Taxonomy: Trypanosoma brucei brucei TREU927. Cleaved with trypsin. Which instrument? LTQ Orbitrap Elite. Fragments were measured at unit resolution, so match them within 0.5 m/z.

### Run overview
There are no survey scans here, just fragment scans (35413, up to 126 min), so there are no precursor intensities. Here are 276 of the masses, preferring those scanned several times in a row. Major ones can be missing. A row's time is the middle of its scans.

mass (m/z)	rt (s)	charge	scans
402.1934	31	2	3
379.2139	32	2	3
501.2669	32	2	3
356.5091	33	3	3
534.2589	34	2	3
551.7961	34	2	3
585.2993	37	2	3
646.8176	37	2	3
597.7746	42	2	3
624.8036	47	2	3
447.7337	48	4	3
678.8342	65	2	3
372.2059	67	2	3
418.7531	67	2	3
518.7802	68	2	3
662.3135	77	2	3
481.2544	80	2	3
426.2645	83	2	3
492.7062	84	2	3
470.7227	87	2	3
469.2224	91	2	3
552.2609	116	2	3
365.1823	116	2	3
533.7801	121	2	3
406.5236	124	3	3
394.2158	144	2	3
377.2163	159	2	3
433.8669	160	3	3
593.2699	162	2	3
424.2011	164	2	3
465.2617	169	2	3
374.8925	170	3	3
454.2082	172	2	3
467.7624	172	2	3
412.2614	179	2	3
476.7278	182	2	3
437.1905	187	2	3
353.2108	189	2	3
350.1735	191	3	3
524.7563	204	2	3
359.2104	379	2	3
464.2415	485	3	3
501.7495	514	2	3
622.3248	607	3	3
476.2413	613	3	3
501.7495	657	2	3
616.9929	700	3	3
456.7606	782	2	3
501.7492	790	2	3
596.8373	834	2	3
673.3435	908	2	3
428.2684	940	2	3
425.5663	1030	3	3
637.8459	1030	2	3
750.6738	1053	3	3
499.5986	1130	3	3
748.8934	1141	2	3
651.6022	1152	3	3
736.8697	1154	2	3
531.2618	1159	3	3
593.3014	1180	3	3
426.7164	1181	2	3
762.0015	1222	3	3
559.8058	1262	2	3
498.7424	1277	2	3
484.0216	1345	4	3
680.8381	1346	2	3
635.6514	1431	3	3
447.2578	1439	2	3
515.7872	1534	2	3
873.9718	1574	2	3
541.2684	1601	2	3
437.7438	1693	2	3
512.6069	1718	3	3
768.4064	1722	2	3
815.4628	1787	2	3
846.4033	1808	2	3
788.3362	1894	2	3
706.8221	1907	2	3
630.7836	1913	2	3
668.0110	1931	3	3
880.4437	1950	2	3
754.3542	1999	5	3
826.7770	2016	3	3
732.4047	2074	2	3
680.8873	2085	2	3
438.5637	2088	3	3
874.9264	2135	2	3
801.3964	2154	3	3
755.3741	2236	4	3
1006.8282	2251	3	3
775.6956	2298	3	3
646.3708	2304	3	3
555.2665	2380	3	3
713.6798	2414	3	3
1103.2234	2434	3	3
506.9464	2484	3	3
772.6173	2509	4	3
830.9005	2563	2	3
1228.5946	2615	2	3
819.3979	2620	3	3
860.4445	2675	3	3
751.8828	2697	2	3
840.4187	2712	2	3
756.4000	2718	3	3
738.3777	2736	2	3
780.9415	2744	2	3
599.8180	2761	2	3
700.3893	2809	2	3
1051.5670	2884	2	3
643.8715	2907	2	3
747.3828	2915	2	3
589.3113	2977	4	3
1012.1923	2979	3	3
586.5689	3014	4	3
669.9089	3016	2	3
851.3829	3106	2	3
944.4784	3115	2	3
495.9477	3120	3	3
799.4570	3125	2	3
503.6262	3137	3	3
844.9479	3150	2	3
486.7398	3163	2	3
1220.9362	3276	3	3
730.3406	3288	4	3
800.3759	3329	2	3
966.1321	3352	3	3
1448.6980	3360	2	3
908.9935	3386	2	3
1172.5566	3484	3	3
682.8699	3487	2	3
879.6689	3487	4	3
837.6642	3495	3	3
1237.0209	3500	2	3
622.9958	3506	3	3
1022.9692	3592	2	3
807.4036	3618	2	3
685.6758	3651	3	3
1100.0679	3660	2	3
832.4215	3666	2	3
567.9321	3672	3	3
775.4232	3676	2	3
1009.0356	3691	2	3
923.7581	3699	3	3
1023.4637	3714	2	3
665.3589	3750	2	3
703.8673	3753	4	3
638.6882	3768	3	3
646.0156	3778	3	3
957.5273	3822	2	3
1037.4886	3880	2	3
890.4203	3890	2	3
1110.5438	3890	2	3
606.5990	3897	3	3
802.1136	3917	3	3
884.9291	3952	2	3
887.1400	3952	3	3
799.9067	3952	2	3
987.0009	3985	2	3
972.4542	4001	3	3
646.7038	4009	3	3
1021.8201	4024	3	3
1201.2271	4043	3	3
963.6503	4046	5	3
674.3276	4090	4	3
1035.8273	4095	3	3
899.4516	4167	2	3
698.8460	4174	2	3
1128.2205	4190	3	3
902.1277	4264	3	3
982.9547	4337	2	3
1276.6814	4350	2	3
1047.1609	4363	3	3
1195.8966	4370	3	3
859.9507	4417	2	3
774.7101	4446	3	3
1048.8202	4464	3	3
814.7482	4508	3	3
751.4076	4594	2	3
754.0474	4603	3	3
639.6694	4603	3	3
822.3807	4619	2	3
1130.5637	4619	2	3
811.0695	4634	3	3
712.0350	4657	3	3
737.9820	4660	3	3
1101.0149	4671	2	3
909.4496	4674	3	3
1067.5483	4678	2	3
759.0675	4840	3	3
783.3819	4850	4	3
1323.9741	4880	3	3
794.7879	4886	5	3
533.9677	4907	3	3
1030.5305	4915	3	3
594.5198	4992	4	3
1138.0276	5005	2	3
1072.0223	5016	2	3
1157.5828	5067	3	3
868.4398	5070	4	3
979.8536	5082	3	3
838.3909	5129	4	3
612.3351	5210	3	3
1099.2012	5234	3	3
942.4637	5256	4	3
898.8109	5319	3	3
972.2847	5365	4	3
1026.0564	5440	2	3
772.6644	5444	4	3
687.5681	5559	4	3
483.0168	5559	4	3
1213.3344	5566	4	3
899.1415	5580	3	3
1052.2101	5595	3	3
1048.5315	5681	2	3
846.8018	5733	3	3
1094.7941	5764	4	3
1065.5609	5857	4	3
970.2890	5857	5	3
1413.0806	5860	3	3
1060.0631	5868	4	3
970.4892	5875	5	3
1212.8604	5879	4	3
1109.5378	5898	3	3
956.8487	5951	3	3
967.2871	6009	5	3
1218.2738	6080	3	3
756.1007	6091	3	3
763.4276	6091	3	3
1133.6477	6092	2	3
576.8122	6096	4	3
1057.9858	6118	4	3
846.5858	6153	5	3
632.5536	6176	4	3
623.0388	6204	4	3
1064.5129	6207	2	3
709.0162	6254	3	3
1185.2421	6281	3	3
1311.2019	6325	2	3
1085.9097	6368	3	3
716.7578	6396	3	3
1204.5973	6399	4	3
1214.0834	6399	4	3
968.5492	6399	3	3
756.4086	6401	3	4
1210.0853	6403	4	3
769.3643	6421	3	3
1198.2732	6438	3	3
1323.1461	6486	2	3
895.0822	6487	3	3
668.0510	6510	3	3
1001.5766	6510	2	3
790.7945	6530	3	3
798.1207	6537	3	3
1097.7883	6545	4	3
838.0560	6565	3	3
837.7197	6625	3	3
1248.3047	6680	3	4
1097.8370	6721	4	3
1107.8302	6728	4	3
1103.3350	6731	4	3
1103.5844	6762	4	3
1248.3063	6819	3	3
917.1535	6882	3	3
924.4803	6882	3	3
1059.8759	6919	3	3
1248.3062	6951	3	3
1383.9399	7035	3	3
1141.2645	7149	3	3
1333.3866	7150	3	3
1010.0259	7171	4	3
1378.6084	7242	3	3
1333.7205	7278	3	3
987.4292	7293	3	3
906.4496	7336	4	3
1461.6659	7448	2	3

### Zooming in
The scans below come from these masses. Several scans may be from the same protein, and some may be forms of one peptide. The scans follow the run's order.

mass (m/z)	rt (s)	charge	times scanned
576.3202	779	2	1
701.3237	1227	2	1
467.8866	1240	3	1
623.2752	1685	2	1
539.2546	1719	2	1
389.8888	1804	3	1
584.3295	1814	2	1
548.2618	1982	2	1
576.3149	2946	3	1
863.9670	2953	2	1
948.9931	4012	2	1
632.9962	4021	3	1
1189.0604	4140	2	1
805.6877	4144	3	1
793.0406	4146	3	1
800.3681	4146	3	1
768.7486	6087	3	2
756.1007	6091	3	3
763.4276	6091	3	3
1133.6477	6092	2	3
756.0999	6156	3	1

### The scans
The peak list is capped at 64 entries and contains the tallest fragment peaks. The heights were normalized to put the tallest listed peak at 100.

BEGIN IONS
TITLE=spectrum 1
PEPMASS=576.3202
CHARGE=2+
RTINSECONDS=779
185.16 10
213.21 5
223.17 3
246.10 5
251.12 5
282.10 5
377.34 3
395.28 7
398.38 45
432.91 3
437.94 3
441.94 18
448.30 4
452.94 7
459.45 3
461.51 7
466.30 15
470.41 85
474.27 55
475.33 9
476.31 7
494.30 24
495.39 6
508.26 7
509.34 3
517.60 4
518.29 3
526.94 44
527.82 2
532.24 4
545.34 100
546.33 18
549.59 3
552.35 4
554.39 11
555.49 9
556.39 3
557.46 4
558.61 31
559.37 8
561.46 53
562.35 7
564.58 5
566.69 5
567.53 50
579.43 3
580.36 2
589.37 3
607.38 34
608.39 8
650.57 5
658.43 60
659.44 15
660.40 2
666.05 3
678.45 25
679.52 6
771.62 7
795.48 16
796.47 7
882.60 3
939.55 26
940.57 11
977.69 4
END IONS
Ion assignments: y2 +AR at 246.10, y3 +M at 377.34, y4 +P at 474.27, y5 +A at 545.34, y6 +I at 658.43, y7 +H at 795.48, y7^2 at 398.38, y8 +S at 882.60, y8^2 at 441.94, y9 +G at 939.55, y9^2 at 470.41, y10^2 +L at 526.94, b2 +VL at 213.21, b5 +GSH at 494.30, b6 +I at 607.38, b7 +A at 678.45, b10 +PMA at 977.69, b6-18 at 589.37, a2 at 185.16, a5 at 466.30, a6 at 579.43, precursor-18^2 at 567.53, y4+i at 475.33, b5+i at 495.39, y5+i at 546.33, b6+i at 608.39, y6+i at 659.44, b7+i at 679.52, y7+i at 796.47, y9+i at 940.57
Possible identities:
- VLGSHIAPMAR | very strong

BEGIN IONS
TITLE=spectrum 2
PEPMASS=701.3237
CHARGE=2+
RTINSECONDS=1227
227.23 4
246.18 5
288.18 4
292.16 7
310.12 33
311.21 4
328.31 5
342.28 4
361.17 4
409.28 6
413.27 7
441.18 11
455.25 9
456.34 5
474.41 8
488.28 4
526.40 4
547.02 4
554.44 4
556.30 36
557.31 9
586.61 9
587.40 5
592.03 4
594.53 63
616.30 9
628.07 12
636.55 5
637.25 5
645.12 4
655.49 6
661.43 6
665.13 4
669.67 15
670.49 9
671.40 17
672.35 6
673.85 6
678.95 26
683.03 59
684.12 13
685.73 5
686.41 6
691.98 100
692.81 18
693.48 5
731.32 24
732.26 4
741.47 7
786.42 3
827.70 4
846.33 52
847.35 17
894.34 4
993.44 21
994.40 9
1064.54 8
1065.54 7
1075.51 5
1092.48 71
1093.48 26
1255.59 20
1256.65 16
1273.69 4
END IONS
Ion assignments: y2 +YK at 310.12, y3 +V at 409.28, y4 +F at 556.30, y5 +D at 671.40, y6 +D at 786.42, b5 at 616.30, b6 +D at 731.32, b7 +D at 846.33, b8 +F at 993.44, b9 +V at 1092.48, b10 +Y at 1255.59, y2-18 at 292.16, precursor-18^2 at 691.98, y4+i at 557.31, y5+i at 672.35, b6+i at 732.26, b7+i at 847.35, b8+i at 994.40, b9+i at 1093.48, b10+i at 1256.65
Possible identities:
- RLGC[Carbamidomethyl]EDDFVYK | very strong

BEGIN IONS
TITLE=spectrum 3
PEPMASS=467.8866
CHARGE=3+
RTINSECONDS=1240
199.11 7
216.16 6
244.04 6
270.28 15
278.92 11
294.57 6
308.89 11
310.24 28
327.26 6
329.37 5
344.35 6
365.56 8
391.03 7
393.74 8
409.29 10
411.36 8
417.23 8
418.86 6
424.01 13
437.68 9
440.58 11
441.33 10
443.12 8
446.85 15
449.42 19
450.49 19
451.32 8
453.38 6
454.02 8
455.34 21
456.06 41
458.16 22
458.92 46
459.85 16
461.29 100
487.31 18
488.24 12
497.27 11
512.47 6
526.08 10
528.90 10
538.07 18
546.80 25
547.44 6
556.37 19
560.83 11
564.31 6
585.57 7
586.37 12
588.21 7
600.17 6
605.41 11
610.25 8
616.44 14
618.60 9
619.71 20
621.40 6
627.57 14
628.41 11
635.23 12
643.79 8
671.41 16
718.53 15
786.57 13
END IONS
The same neutral mass as scan 2, in a different charge state and at about the same time. Shared peaks include that scan's b5, y2, y3, y4, y5 and y6.
Ion assignments: y2 +YK at 310.24, y3 +V at 409.29, y4 +F at 556.37, y4^2 at 278.92, y5 +D at 671.41, y6 +D at 786.57, y6^2 at 393.74, b2 +RL at 270.28, b3 +G at 327.26, b4 +C[Carbamidomethyl] at 487.31, b5 +E at 616.44, b5^2 at 308.89, b7^2 +DD at 424.01, b8^2 +F at 497.27, b9^2 +V at 546.80
Possible identities:
- RLGC[Carbamidomethyl]EDDFVYK | very strong

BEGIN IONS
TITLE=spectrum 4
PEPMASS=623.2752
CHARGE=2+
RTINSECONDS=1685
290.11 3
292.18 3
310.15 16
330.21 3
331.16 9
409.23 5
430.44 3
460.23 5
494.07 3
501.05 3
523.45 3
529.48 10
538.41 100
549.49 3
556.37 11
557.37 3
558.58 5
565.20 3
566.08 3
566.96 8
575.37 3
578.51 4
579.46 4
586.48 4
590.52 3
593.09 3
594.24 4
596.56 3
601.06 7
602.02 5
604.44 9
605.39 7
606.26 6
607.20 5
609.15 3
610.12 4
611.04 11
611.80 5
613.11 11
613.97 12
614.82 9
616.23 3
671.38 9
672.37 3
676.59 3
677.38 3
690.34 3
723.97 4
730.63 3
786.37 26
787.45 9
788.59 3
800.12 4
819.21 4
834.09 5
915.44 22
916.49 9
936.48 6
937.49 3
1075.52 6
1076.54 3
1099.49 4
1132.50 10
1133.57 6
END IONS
Against scan 2, the neutral mass is about 156.10 Da lighter. Recurring here: that scan's y2, y3, y4, y5 and y6. Shifted by that mass: that scan's b5 to 460.23 (b4 here), b6 to 575.37 (b5 here), b7 to 690.34 (b6 here), b9 to 936.48 (b8 here), b10 to 1099.49 (b9 here).
Ion assignments: y2 +YK at 310.15, y3 +V at 409.23, y4 +F at 556.37, y5 +D at 671.38, y6 +D at 786.37, y7 +E at 915.44, y8 +C[Carbamidomethyl] at 1075.52, y9 +G at 1132.50, b3 +LGC[Carbamidomethyl] at 331.16, b4 +E at 460.23, b5 +D at 575.37, b6 +D at 690.34, b8 +FV at 936.48, b9 +Y at 1099.49, y2-18 at 292.18, y8-18^2 at 529.48, y8^2 or y4-18 at 538.41, y6+i at 787.45, y7+i at 916.49, b8+i at 937.49, y8+i at 1076.54, y9+i at 1133.57
Possible identities:
- LGC[Carbamidomethyl]EDDFVYK | very strong

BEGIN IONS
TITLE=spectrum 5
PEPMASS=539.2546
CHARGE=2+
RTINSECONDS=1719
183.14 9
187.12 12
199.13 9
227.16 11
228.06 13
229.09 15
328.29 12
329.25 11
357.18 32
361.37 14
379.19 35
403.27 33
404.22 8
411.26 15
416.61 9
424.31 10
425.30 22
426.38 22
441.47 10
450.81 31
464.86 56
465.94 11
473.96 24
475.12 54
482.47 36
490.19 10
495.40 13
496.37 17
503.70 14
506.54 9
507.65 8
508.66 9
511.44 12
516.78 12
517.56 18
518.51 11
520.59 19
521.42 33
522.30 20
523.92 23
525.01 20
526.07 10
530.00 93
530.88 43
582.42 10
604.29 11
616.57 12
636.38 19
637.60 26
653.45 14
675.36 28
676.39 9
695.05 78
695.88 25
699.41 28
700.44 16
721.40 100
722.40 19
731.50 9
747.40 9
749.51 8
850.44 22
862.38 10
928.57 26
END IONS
Ion assignments: nothing assigned
Possible identities: no reliable match

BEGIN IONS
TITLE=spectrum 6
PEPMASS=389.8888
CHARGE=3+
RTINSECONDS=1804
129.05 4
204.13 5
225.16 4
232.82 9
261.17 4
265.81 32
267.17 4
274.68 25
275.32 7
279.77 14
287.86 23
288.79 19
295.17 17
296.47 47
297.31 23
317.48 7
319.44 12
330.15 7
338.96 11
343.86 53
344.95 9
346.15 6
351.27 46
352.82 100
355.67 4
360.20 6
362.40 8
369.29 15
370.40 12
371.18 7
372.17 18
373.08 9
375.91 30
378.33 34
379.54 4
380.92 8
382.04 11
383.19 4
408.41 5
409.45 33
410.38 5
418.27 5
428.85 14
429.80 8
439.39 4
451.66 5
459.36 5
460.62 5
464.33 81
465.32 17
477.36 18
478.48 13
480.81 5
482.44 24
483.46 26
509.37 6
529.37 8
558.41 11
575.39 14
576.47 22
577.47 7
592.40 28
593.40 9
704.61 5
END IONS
Ion assignments: y2 +GK at 204.13, y3 +F at 351.27, y4 +L at 464.33, y4^2 at 232.82, y5 +Q at 592.40, y5^2 at 296.47, b2 +EH at 267.17, b4 +PL at 477.36, b5 +V at 576.47, b6^2 +Q at 352.82, b7^2 +L at 409.45, y5-17 at 575.39, b4-18 at 459.36, b5-18 at 558.41, b5-18^2 at 279.77, b6-18^2 at 343.86, y4+i at 465.32, b5+i at 577.47, y5+i at 593.40
Possible identities:
- EHPLVQLFGK | very strong

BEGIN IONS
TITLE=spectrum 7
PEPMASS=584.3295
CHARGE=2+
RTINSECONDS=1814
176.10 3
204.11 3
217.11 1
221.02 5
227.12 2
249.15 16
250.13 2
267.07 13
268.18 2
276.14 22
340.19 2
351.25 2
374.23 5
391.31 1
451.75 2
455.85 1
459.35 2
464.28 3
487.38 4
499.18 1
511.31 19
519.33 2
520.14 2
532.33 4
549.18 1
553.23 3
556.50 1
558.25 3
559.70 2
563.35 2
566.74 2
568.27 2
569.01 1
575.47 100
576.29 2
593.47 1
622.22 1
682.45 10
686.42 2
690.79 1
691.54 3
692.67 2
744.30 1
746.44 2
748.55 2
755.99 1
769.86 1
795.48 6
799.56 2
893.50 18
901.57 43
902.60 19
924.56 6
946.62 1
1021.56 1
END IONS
Same neutral mass as scan 6, at another charge and at about the same time. Shared peaks include scan 6's b2, y2, y3 and y4.
Ion assignments: y2 +GK at 204.11, y3 +F at 351.25, y4 +L at 464.28, y6 +VQ at 691.54, y8 +PL at 901.57, b2 +EH at 267.07, b2-18 at 249.15, b5-18 at 558.25, b7-18 at 799.56, precursor-18^2 at 575.47, y8+i at 902.60
Possible identities:
- EHPLVQLFGK | very strong

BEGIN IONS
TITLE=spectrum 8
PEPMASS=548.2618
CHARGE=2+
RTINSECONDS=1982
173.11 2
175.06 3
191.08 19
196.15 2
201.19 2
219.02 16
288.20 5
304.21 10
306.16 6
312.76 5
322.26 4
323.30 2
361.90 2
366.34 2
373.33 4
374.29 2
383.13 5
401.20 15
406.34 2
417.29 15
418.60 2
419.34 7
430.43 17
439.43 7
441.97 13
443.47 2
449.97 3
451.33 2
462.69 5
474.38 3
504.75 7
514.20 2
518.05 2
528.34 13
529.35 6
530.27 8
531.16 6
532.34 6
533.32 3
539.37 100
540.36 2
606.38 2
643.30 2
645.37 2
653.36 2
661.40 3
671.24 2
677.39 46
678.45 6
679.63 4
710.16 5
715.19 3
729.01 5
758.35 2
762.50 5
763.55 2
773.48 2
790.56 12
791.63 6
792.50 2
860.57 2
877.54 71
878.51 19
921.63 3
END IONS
Ion assignments: y1 +R at 175.06, y2 +E at 304.21, y3 +I at 417.29, y5 +ME at 677.39, y6 +L at 790.56, y7 +S at 877.54, b2 +SM at 219.02, b3 +S at 306.16, b4 +L at 419.34, y4-18 at 528.34, y7-18^2 at 430.43, b3-18 at 288.20, b4-18 at 401.20, b6-18 at 661.40, a2 at 191.08, precursor-18^2 at 539.37, y5+i at 678.45, y6+i at 791.63, y7+i at 878.51
Possible identities:
- SMSLMEIER | very strong

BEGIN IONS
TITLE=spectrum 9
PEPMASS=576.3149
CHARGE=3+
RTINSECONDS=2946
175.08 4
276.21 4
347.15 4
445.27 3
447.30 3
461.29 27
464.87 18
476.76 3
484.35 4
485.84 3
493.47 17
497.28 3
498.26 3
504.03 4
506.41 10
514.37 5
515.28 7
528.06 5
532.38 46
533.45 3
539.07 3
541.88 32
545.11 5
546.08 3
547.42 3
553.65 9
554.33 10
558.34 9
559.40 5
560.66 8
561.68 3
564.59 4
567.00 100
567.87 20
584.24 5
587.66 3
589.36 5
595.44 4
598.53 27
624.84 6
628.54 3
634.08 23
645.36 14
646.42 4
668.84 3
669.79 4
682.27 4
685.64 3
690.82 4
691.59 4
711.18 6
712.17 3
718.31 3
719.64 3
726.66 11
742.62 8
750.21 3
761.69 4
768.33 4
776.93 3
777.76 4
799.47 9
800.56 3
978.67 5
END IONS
Ion assignments: y1 +R at 175.08, y2 +T at 276.21, y3 +A at 347.15, y4 +N at 461.29, y5 +A at 532.38, y6 +L at 645.36, y9^2 +PDA at 464.87, y10^2 +G at 493.47, b4 at 498.26, b7 +LMG at 799.47, b9^2 +PD at 506.41, b10^2 +A at 541.88, b11^2 +L at 598.53, b12^2 +A at 634.08, b14^2 +NA at 726.66, b15^2 +T at 776.93, y5-17 at 515.28, y5+i at 533.45, y6+i at 646.42, b7+i at 800.56
Possible identities:
- LRLDLMGPDALANATR | very strong

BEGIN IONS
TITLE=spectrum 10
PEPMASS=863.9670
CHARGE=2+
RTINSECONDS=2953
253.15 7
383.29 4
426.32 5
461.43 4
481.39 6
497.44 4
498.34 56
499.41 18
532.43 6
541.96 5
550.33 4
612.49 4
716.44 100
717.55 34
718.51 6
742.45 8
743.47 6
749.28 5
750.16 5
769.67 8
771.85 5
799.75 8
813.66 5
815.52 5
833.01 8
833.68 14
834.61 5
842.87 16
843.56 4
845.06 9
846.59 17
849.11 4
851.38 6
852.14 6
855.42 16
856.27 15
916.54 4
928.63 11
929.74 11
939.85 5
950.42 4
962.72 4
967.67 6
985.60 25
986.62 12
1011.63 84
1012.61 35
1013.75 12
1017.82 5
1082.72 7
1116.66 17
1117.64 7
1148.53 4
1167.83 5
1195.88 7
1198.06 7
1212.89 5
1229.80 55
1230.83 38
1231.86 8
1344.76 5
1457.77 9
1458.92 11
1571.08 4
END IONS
Same neutral mass as scan 9, in a different charge state and at about the same time. Recurring here: that scan's b4, b7, y4 and y5.
Ion assignments: y4 at 461.43, y5 +A at 532.43, y7 +AL at 716.44, y9 +PD at 928.63, y10 +G at 985.60, y11 +M at 1116.66, y12 +L at 1229.80, y13 +D at 1344.76, y14 +L at 1457.77, b3 +LRL at 383.29, b4 +D at 498.34, b6 +LM at 742.45, b7 +G at 799.75, b9 +PD at 1011.63, b10 +A at 1082.72, b11 +L at 1195.88, y8-18 at 813.66, y10-18 at 967.67, b2-17 at 253.15, b4-17 at 481.39, a11 at 1167.83, b4+i at 499.41, y7+i at 717.55, y10+i at 986.62, b9+i at 1012.61, y11+i at 1117.64, y12+i at 1230.83
Possible identities:
- LRLDLMGPDALANATR | very strong

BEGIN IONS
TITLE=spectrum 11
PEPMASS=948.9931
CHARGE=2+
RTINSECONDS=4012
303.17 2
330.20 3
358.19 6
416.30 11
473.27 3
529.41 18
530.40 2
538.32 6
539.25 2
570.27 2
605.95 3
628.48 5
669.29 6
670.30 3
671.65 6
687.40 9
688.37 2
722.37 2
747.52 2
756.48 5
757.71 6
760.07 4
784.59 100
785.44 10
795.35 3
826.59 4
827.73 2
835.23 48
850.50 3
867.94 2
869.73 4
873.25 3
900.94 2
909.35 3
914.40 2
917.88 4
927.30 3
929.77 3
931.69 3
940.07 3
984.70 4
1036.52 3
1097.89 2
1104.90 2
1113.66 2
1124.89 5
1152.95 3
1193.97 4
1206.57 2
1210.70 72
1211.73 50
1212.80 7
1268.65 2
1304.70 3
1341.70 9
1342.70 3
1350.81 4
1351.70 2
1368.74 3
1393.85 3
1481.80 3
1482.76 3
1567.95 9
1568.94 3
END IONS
Ion assignments: y2 +QR at 303.17, y3 +L at 416.30, y4 +L at 529.41, y5 +V at 628.48, y7 +LQ at 869.73, y8 +D at 984.70, y10 +PE at 1210.70, y10^2 at 605.95, y11 +M at 1341.70, y11^2 at 671.65, y13 +PE at 1567.95, y14^2 +T at 835.23, b3 +EVT at 330.20, b6 +PEM at 687.40, b12 at 1368.74, b13 +L at 1481.80, b5-18 at 538.32, b6-18 at 669.29, b12-18 at 1350.81, b7 or y13^2 at 784.59, precursor-18^2 at 940.07, y4+i at 530.40, b5-18+i at 539.25, b6-18+i at 670.30, b6+i at 688.37, y10+i at 1211.73, y11+i at 1342.70, b13+i at 1482.76, y13+i at 1568.94
Possible identities:
- EVTPEMPEDLQVLLQR | very strong

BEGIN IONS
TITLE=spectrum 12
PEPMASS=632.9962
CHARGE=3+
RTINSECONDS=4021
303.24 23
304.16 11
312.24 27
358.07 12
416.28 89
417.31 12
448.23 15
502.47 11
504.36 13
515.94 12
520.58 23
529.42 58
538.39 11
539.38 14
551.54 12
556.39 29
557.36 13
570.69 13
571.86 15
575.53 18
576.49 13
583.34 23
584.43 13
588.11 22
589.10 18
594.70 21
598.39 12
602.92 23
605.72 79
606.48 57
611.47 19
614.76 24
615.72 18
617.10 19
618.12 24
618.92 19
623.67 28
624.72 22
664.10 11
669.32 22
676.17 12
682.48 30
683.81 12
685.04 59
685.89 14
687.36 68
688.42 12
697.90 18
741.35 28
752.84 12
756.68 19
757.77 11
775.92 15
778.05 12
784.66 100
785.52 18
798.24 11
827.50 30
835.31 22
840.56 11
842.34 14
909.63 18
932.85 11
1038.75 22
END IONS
The same neutral mass as scan 11, at another charge and at about the same time. The peaks in common include that scan's b6, y2, y3, y4 and y10^2.
Ion assignments: y2 +QR at 303.24, y3 +L at 416.28, y4 +L at 529.42, y6 +QV at 756.68, y10^2 at 605.72, y13^2 +PEM at 784.66, b5 at 556.39, b6 +M at 687.36, b12^2 at 685.04, b13^2 +L at 741.35, b14^2 +L at 798.24, y5-17 at 611.47, b3-18 at 312.24, b6-18 at 669.32, y3+i at 417.31, b6+i at 688.42, y6+i at 757.77
Possible identities:
- EVTPEMPEDLQVLLQR | very strong

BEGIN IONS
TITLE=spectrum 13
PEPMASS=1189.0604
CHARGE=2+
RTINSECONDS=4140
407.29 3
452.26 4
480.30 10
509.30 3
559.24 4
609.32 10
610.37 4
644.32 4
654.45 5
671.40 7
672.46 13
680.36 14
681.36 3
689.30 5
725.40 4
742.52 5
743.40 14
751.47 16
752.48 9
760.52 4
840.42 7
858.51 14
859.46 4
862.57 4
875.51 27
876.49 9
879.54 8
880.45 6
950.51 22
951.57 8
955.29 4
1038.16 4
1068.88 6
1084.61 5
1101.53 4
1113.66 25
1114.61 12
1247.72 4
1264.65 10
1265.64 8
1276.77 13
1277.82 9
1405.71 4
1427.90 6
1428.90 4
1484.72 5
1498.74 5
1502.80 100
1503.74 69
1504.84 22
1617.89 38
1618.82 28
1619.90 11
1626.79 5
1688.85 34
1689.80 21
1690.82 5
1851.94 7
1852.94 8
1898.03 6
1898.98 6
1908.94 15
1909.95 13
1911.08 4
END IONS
Ion assignments: y4 at 480.30, y5 +E at 609.32, y6 +A at 680.36, y7 +A at 751.47, y8 +Q at 879.54, y9 +A at 950.51, y10 +Y at 1113.66, y11 +Y at 1276.77, y12 +E at 1405.71, y13 +P at 1502.80, y14 +D at 1617.89, y15 +A at 1688.85, y16 +Y at 1851.94, y17 +G at 1908.94, b7 at 689.30, b8 +A at 760.52, b9 +D at 875.51, b11 +PE at 1101.53, b12 +Y at 1264.65, b13 +Y at 1427.90, b14 +A at 1498.74, b15 +Q at 1626.79, b18 +AAE at 1898.03, y8-17 at 862.57, y13-18 at 1484.72, b5-17 at 452.26, b6-17 at 509.30, b7-18 at 671.40, b7-17 at 672.46, b8-18 at 742.52, b8-17 at 743.40, b9-17 at 858.51, b11-17 at 1084.61, b12-17 at 1247.72, y5+i at 610.37, y6+i at 681.36, y7+i at 752.48, b9-17+i at 859.46, b9+i at 876.49, y9+i at 951.57, y10+i at 1114.61, b12+i at 1265.64, y11+i at 1277.82, b13+i at 1428.90, y13+i at 1503.74, y14+i at 1618.82, y15+i at 1689.80, y16+i at 1852.94, b18+i at 1898.98, y17+i at 1909.95
Possible identities:
- GLANLGYADPEYYAQAAETGFR | very strong

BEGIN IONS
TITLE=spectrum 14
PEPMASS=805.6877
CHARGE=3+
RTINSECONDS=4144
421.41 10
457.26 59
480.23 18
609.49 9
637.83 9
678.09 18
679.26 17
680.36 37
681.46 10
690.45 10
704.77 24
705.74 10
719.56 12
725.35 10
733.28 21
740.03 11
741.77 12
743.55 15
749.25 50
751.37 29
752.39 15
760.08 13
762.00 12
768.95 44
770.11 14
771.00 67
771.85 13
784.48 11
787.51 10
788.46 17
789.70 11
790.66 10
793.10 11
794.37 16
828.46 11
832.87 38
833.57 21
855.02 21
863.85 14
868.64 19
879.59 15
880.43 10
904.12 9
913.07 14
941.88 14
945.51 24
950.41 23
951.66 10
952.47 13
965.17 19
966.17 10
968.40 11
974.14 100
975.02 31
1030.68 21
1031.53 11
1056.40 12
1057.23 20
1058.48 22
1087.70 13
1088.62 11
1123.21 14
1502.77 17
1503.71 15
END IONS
Relative to scan 13, the neutral mass is about 37.94 Da heavier. The peaks in common include that scan's y4, y6, y7, y9 and y13.
Ion assignments: y4 at 480.23, y6 +AE at 680.36, y7 +A at 751.37, y9 +AQ at 950.41, y13 at 1502.77, y14^2 +D[Cation:Ca] at 828.46, y15^2 +A at 863.85, y16^2 +Y at 945.51, y17^2 +G at 974.14, y18^2 +L at 1030.68, y19^2 +N at 1087.70, y20^2 +A at 1123.21, b9^2 at 457.26, b14^2 at 768.95, b15^2 +Q at 832.87, b16^2 +A at 868.64, b17^2 +A at 904.12, b18^2 +E at 968.40, y15-18^2 at 855.02, b13^2 or y7-18 at 733.28, y6+i at 681.46, y7+i at 752.39, y13+i at 1503.71
Possible identities:
- GLANLGYADPEYYAQAAETGFR plus a calcium ion in place of two protons (+37.947 Da), site not determined | strong

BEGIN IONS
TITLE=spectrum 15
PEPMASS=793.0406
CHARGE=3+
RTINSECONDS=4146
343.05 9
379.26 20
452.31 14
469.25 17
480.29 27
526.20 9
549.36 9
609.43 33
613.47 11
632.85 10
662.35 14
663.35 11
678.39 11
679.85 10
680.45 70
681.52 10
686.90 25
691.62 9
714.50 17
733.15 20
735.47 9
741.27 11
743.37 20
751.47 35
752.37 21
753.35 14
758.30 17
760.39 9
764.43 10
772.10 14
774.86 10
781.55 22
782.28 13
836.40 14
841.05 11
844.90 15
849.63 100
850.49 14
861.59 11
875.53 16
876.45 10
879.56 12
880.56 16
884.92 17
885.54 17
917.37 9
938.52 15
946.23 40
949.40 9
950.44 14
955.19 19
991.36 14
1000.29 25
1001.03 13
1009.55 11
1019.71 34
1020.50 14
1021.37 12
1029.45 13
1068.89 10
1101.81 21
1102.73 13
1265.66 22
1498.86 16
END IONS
The same neutral mass as scan 13, at another charge and at about the same time. The peaks in common include scan 13's b9, b14, y4, y5, y6, y7, y8 and y9.
Ion assignments: y3 +GFR at 379.26, y4 +T at 480.29, y5 +E at 609.43, y6 +A at 680.45, y7 +A at 751.47, y8 +Q at 879.56, y9 +A at 950.44, y15^2 at 844.90, y17^2 +GY at 955.19, y19^2 +NL at 1068.89, b8 at 760.39, b9 +D at 875.53, b12^2 +PEY at 632.85, b13^2 +Y at 714.50, b14 +A at 1498.86, b16^2 +QA at 849.63, b17^2 +A at 884.92, b19^2 +ET at 1000.29, y17-18^2 at 946.23, b5-17 at 452.31, b20-18^2 at 1019.71, y6+i at 681.52, y7+i at 752.37, b9+i at 876.45
Possible identities:
- GLANLGYADPEYYAQAAETGFR | very strong

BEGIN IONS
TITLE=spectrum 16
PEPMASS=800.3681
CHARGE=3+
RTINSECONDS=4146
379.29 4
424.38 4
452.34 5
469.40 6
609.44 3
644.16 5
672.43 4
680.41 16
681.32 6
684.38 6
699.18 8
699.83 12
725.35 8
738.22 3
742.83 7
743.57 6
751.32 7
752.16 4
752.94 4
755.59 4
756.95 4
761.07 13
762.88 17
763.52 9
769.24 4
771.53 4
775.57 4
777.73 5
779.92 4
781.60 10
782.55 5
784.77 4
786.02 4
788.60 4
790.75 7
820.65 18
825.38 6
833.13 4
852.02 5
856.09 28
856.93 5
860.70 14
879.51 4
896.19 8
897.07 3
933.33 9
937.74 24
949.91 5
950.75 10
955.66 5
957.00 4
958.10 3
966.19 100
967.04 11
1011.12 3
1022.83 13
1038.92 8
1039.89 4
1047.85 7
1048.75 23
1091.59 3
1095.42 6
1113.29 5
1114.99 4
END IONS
Relative to scan 13, this peptide measures about 21.98 Da heavier. Shared peaks include that scan's y5, y6, y7, y8 and y9.
Ion assignments: y3 +GFR at 379.29, y5 +ET at 609.44, y6 +A at 680.41, y7 +A at 751.32, y8 +Q at 879.51, y9 +A at 950.75, y13^2 at 762.88, y14^2 +D at 820.65, y15^2 +A at 856.09, y16^2 +Y at 937.74, y17^2 +G at 966.19, y18^2 +L at 1022.83, b5 at 469.40, b14^2 at 761.07, b16^2 +QA at 860.70, b17^2 +A at 896.19, b5-17 at 452.34, b7-17 at 672.43, y6+i at 681.32, y7+i at 752.16
Possible identities:
- GLANLGYADPEYYAQAAETGFR and a sodium ion in place of a proton (+21.982 Da), position not fixed by the fragments | strong

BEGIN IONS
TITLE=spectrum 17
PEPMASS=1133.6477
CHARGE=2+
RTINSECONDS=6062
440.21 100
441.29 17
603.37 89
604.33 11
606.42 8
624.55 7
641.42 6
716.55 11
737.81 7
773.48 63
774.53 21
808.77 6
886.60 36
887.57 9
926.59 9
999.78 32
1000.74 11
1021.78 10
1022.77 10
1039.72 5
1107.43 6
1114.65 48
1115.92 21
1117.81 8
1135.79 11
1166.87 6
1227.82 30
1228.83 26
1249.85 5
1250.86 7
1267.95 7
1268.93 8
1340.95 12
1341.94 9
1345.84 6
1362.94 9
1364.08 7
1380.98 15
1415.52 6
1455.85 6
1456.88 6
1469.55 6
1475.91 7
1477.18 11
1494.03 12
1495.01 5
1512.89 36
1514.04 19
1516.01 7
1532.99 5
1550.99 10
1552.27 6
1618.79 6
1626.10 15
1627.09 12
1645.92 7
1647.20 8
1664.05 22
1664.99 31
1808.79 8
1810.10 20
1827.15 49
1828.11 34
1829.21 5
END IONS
Ion assignments: y4 at 440.21, y5 +Y at 603.37, y6 +L at 716.55, y7 +G at 773.48, y8 +L at 886.60, y9 +I at 999.78, y10 +D at 1114.65, y11 +L at 1227.82, y12 +I at 1340.95, y13 +D at 1455.85, y14 +G at 1512.89, y15 +L at 1626.10, b6 at 641.42, b9 +LGD at 926.59, b10 +I at 1039.72, b12 +LD at 1267.95, b13 +I at 1380.98, b14 +L at 1494.03, b15 +G at 1550.99, b16 +L at 1664.05, b17 +Y at 1827.15, b6-17 at 624.55, b10-18 at 1021.78, b10-17 at 1022.77, b11-17 at 1135.79, b12-18 at 1249.85, b12-17 at 1250.86, b13-18 at 1362.94, b14-18 at 1475.91, b15-18 at 1532.99, b16-18 at 1645.92, b16-17 at 1647.20, b17-17 at 1810.10, y4+i at 441.29, y5+i at 604.33, y7+i at 774.53, y8+i at 887.57, y9+i at 1000.74, y11+i at 1228.83, y12+i at 1341.94, b13-18+i at 1364.08, y13+i at 1456.88, y14+i at 1514.04, y15+i at 1627.09, b17+i at 1828.11
Possible identities:
- ILTANQLGDILDILGLYPPAR | very strong

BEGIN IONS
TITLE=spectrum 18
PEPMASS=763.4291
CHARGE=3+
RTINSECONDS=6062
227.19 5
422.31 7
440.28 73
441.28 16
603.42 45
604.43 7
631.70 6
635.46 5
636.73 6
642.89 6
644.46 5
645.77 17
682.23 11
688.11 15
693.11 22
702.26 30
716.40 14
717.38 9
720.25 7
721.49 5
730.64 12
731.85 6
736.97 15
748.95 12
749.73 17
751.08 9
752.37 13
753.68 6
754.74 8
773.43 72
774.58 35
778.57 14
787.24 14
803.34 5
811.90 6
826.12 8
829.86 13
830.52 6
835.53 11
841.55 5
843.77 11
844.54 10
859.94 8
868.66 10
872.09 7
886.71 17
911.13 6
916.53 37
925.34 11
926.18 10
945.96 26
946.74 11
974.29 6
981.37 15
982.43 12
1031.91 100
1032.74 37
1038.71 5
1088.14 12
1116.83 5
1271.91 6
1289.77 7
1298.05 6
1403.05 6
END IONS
Compared with scan 17, the neutral mass is about 21.98 Da heavier. The peaks in common include scan 17's y4, y5, y6, y7 and y8. Shifted by that mass: that scan's b12 to 1289.77.
Ion assignments: y4 at 440.28, y5 +Y at 603.42, y6 +L at 716.40, y7 +G at 773.43, y8 +L at 886.71, y12^2 at 682.23, y17^2 at 945.96, y18^2 +A at 981.37, y19^2 +T at 1031.91, y20^2 +L at 1088.14, b2 +IL at 227.19, b12 at 1289.77, b12^2 at 645.77, b13^2 +I at 702.26, b15^2 +LG at 787.24, b16^2 +L at 843.77, b17^2 +Y at 925.34, y4-18 at 422.31, y13-18^2 at 730.64, b13-18^2 at 693.11, b14-18^2 at 749.73, y4+i at 441.28, y5+i at 604.43, y7+i at 774.58
Possible identities:
- ILTANQLGDILDILGLYPPAR with a sodium ion in place of a proton (+21.982 Da); the site is not settled | strong

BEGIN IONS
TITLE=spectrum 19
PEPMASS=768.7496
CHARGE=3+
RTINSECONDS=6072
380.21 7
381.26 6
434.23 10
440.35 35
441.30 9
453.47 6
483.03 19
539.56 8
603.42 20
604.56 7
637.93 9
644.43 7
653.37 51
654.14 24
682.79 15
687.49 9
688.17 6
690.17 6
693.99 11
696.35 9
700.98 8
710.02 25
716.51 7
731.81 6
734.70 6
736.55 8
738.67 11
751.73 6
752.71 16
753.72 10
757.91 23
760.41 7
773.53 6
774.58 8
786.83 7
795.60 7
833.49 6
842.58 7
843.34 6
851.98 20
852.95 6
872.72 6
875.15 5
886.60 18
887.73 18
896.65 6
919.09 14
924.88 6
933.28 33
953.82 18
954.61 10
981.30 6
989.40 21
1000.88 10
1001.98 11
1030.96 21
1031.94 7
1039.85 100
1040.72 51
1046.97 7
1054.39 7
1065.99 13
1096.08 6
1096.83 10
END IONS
Against scan 17, this peptide measures about 37.95 Da heavier. Recurring here: that scan's y4, y5, y6, y7 and y8.
Ion assignments: y4 at 440.35, y5 +Y at 603.42, y6 +L at 716.51, y7 +G at 773.53, y8 +L at 886.60, y16^2 at 896.65, y17^2 +N at 953.82, y18^2 +A at 989.40, y19^2 +T at 1039.85, y20^2 +L at 1096.08, b10^2 at 539.56, b12^2 +LD at 653.37, b13^2 +I at 710.02, b17^2 at 933.28, b20^2 +PPA at 1065.99, y13-18^2 at 738.67, y16-18^2 at 887.73, b7-18 at 736.55, y4+i at 441.30, y5+i at 604.56
Possible identities:
- ILTANQLGDILDILGLYPPAR with a potassium ion in place of a proton (+37.956 Da); the site is not settled | strong

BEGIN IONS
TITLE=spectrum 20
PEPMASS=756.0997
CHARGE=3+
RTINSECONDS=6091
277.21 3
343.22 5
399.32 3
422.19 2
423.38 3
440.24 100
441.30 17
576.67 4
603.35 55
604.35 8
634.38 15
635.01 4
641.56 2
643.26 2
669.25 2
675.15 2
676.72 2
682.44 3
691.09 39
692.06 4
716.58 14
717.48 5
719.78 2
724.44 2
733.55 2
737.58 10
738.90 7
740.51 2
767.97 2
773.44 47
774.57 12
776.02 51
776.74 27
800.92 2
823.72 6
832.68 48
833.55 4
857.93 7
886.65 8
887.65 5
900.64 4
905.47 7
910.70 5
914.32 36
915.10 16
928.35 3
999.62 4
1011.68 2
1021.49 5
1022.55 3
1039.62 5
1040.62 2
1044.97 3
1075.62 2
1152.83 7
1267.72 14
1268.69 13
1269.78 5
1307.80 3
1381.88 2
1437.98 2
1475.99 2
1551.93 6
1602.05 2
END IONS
The same neutral mass as scan 17, at another charge and at about the same time. Shared peaks include that scan's b10, b12, y4, y5, y6, y7, y8 and y9.
Ion assignments: y3 +PAR at 343.22, y4 +P at 440.24, y5 +Y at 603.35, y6 +L at 716.58, y7 +G at 773.44, y8 +L at 886.65, y9 +I at 999.62, b4 at 399.32, b6 +NQ at 641.56, b10 at 1039.62, b11 +L at 1152.83, b12 +D at 1267.72, b12^2 at 634.38, b13^2 +I at 691.09, b15^2 +LG at 776.02, b16^2 +L at 832.68, b17^2 +Y at 914.32, y4-18 at 422.19, b7-17 at 737.58, b16-18^2 at 823.72, y4+i at 441.30, y5+i at 604.35, y6+i at 717.48, y7+i at 774.57, y8+i at 887.65, b10+i at 1040.62, b12+i at 1268.69
Possible identities:
- ILTANQLGDILDILGLYPPAR | very strong

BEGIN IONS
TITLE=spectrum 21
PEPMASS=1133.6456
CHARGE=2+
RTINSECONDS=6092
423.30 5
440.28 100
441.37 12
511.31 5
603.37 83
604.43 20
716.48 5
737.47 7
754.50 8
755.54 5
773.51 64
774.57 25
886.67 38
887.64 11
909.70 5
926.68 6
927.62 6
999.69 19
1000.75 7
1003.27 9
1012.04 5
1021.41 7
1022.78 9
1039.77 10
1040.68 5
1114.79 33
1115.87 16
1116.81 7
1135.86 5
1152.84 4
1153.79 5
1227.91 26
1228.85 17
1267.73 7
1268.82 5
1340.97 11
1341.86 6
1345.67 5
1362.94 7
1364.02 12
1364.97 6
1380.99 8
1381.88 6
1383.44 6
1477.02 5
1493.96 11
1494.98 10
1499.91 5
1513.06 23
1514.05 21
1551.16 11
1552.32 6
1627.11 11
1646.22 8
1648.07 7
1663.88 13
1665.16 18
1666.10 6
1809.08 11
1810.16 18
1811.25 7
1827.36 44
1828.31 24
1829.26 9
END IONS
Same neutral mass as scan 20, in a different charge state and at about the same time. Recurring here: scan 20's b11, b12, y4, y5, y6, y7, y8 and y9.
Ion assignments: y4 at 440.28, y5 +Y at 603.37, y6 +L at 716.48, y7 +G at 773.51, y8 +L at 886.67, y9 +I at 999.69, y10 +D at 1114.79, y11 +L at 1227.91, y12 +I at 1340.97, y14 +GD at 1513.06, b7 at 754.50, b9 +GD at 926.68, b10 +I at 1039.77, b11 +L at 1152.84, b12 +D at 1267.73, b13 +I at 1380.99, b14 +L at 1493.96, b15 +G at 1551.16, b16 +L at 1663.88, b17 +Y at 1827.36, y4-17 at 423.30, b7-17 at 737.47, b9-17 at 909.70, b10-17 at 1022.78, b11-17 at 1135.86, b13-18 at 1362.94, b13-17 at 1364.02, b14-17 at 1477.02, b16-18 at 1646.22, b17-18 at 1809.08, b17-17 at 1810.16, y4+i at 441.37, y5+i at 604.43, y7+i at 774.57, y8+i at 887.64, y9+i at 1000.75, b10+i at 1040.68, y10+i at 1115.87, y11+i at 1228.85, b12+i at 1268.82, y12+i at 1341.86, b13-17+i at 1364.97, b13+i at 1381.88, b14+i at 1494.98, y14+i at 1514.05, b15+i at 1552.32, b17-17+i at 1811.25, b17+i at 1828.31
Possible identities:
- ILTANQLGDILDILGLYPPAR | very strong

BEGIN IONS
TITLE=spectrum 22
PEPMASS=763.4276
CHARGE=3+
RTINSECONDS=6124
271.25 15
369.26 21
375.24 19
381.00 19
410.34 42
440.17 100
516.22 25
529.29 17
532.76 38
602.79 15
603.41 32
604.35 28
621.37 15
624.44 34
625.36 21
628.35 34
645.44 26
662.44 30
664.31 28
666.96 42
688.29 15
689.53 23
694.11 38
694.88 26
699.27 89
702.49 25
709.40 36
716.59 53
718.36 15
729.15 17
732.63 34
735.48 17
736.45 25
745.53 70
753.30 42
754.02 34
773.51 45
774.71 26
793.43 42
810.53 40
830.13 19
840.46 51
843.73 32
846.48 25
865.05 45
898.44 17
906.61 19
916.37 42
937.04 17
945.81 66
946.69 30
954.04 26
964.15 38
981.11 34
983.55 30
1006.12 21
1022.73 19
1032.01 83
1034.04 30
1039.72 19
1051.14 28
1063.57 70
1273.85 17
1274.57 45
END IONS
Ion assignments: y4 at 440.17, y5 +Y at 603.41, y6 +L at 716.59, y7 +G at 773.51, y17^2 at 945.81, y18^2 +A at 981.11, y19^2 +T at 1032.01, b10 at 1039.72, b12^2 +LD[Cation:Na] at 645.44, b16^2 at 843.73, b7-18 at 736.45, a9 at 898.44
Possible identities:
- ILTANQLGDILDILGLYPPAR, carrying a sodium ion in place of a proton (+21.982 Da) at an undetermined site | weak

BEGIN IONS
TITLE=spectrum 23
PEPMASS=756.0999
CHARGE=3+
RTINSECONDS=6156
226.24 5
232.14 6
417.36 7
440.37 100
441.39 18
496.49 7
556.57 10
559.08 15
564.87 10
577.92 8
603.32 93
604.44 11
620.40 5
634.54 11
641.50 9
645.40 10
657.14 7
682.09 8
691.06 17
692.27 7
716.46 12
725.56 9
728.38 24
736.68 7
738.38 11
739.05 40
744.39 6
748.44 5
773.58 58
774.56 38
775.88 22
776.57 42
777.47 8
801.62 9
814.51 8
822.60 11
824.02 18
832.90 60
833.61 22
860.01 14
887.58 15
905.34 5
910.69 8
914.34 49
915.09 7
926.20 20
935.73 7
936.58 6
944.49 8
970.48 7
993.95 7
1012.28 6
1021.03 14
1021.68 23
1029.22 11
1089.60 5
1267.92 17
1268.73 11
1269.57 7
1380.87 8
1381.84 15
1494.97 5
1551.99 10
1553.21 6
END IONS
The same precursor as scan 20. The peaks in common include that scan's b13^2, b15^2, b16^2, b17^2, y4, y5, y6 and y7.
Ion assignments: y4 at 440.37, y5 +Y at 603.32, y6 +L at 716.46, y7 +G at 773.58, y13^2 at 728.38, y18^2 at 970.48, y19^2 +T at 1021.03, b6 at 641.50, b12 at 1267.92, b12^2 at 634.54, b13 +I at 1380.87, b13^2 at 691.06, b15^2 +LG at 775.88, b16^2 +L at 832.90, b17^2 +Y at 914.34, y14-18 at 1494.97, b5-17 at 496.49, b10-18 at 1021.68, b13-18^2 at 682.09, b17-18^2 at 905.34, y4+i at 441.39, y5+i at 604.44, b12+i at 1268.73
Possible identities:
- ILTANQLGDILDILGLYPPAR | very strong

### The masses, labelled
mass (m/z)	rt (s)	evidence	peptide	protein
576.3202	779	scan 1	VLGSHIAPMAR	RNA-editing substrate-binding complex 8 protein HEAT repeats domain-containing protein (Q389W4)
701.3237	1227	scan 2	RLGC[Carbamidomethyl]EDDFVYK	RNA-editing substrate-binding complex 8 protein HEAT repeats domain-containing protein (Q389W4)
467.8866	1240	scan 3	RLGC[Carbamidomethyl]EDDFVYK	RNA-editing substrate-binding complex 8 protein HEAT repeats domain-containing protein (Q389W4)
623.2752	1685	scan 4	LGC[Carbamidomethyl]EDDFVYK	RNA-editing substrate-binding complex 8 protein HEAT repeats domain-containing protein (Q389W4)
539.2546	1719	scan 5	unlabelled	-
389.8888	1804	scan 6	EHPLVQLFGK	RNA-editing substrate-binding complex 8 protein HEAT repeats domain-containing protein (Q389W4)
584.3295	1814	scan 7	EHPLVQLFGK	RNA-editing substrate-binding complex 8 protein HEAT repeats domain-containing protein (Q389W4)
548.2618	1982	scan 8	SMSLMEIER	RNA-editing substrate-binding complex 8 protein HEAT repeats domain-containing protein (Q389W4)
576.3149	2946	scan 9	LRLDLMGPDALANATR	RNA-editing substrate-binding complex 8 protein HEAT repeats domain-containing protein (Q389W4)
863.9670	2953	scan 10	LRLDLMGPDALANATR	RNA-editing substrate-binding complex 8 protein HEAT repeats domain-containing protein (Q389W4)
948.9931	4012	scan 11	EVTPEMPEDLQVLLQR	RNA-editing substrate-binding complex 8 protein HEAT repeats domain-containing protein (Q389W4)
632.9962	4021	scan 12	EVTPEMPEDLQVLLQR	RNA-editing substrate-binding complex 8 protein HEAT repeats domain-containing protein (Q389W4)
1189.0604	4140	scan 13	GLANLGYADPEYYAQAAETGFR	RNA-editing substrate-binding complex 8 protein HEAT repeats domain-containing protein (Q389W4)
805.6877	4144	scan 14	GLANLGYADPEYYAQAAETGFR with a calcium ion in place of two protons (+37.947 Da); the site is not settled	RNA-editing substrate-binding complex 8 protein HEAT repeats domain-containing protein (Q389W4)
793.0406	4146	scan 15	GLANLGYADPEYYAQAAETGFR	RNA-editing substrate-binding complex 8 protein HEAT repeats domain-containing protein (Q389W4)
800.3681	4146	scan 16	GLANLGYADPEYYAQAAETGFR and a sodium ion in place of a proton (+21.982 Da), position not fixed by the fragments	RNA-editing substrate-binding complex 8 protein HEAT repeats domain-containing protein (Q389W4)
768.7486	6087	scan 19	ILTANQLGDILDILGLYPPAR with a potassium ion in place of a proton (+37.956 Da) (unlocalised)	RNA-editing substrate-binding complex 8 protein HEAT repeats domain-containing protein (Q389W4)
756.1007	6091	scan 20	ILTANQLGDILDILGLYPPAR	RNA-editing substrate-binding complex 8 protein HEAT repeats domain-containing protein (Q389W4)
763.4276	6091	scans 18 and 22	ILTANQLGDILDILGLYPPAR plus a sodium ion in place of a proton (+21.982 Da), site not determined	RNA-editing substrate-binding complex 8 protein HEAT repeats domain-containing protein (Q389W4)
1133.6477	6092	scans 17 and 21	ILTANQLGDILDILGLYPPAR	RNA-editing substrate-binding complex 8 protein HEAT repeats domain-containing protein (Q389W4)
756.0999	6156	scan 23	ILTANQLGDILDILGLYPPAR	RNA-editing substrate-binding complex 8 protein HEAT repeats domain-containing protein (Q389W4)

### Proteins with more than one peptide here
- Scans 1, 2, 3, 4, 6, 7, 8, 9, 10, 11, 12, 13, 14, 15, 16, 17, 18, 19, 20, 21 and 23: 9 peptides of RNA-editing substrate-binding complex 8 protein HEAT repeats domain-containing protein (Tb10.6k15.0150, Q389W4). These scans cover residues 370-400, 404-441, 470-489, 496-506 and 518-533 of its 545 residues. Scan 22 may belong here too.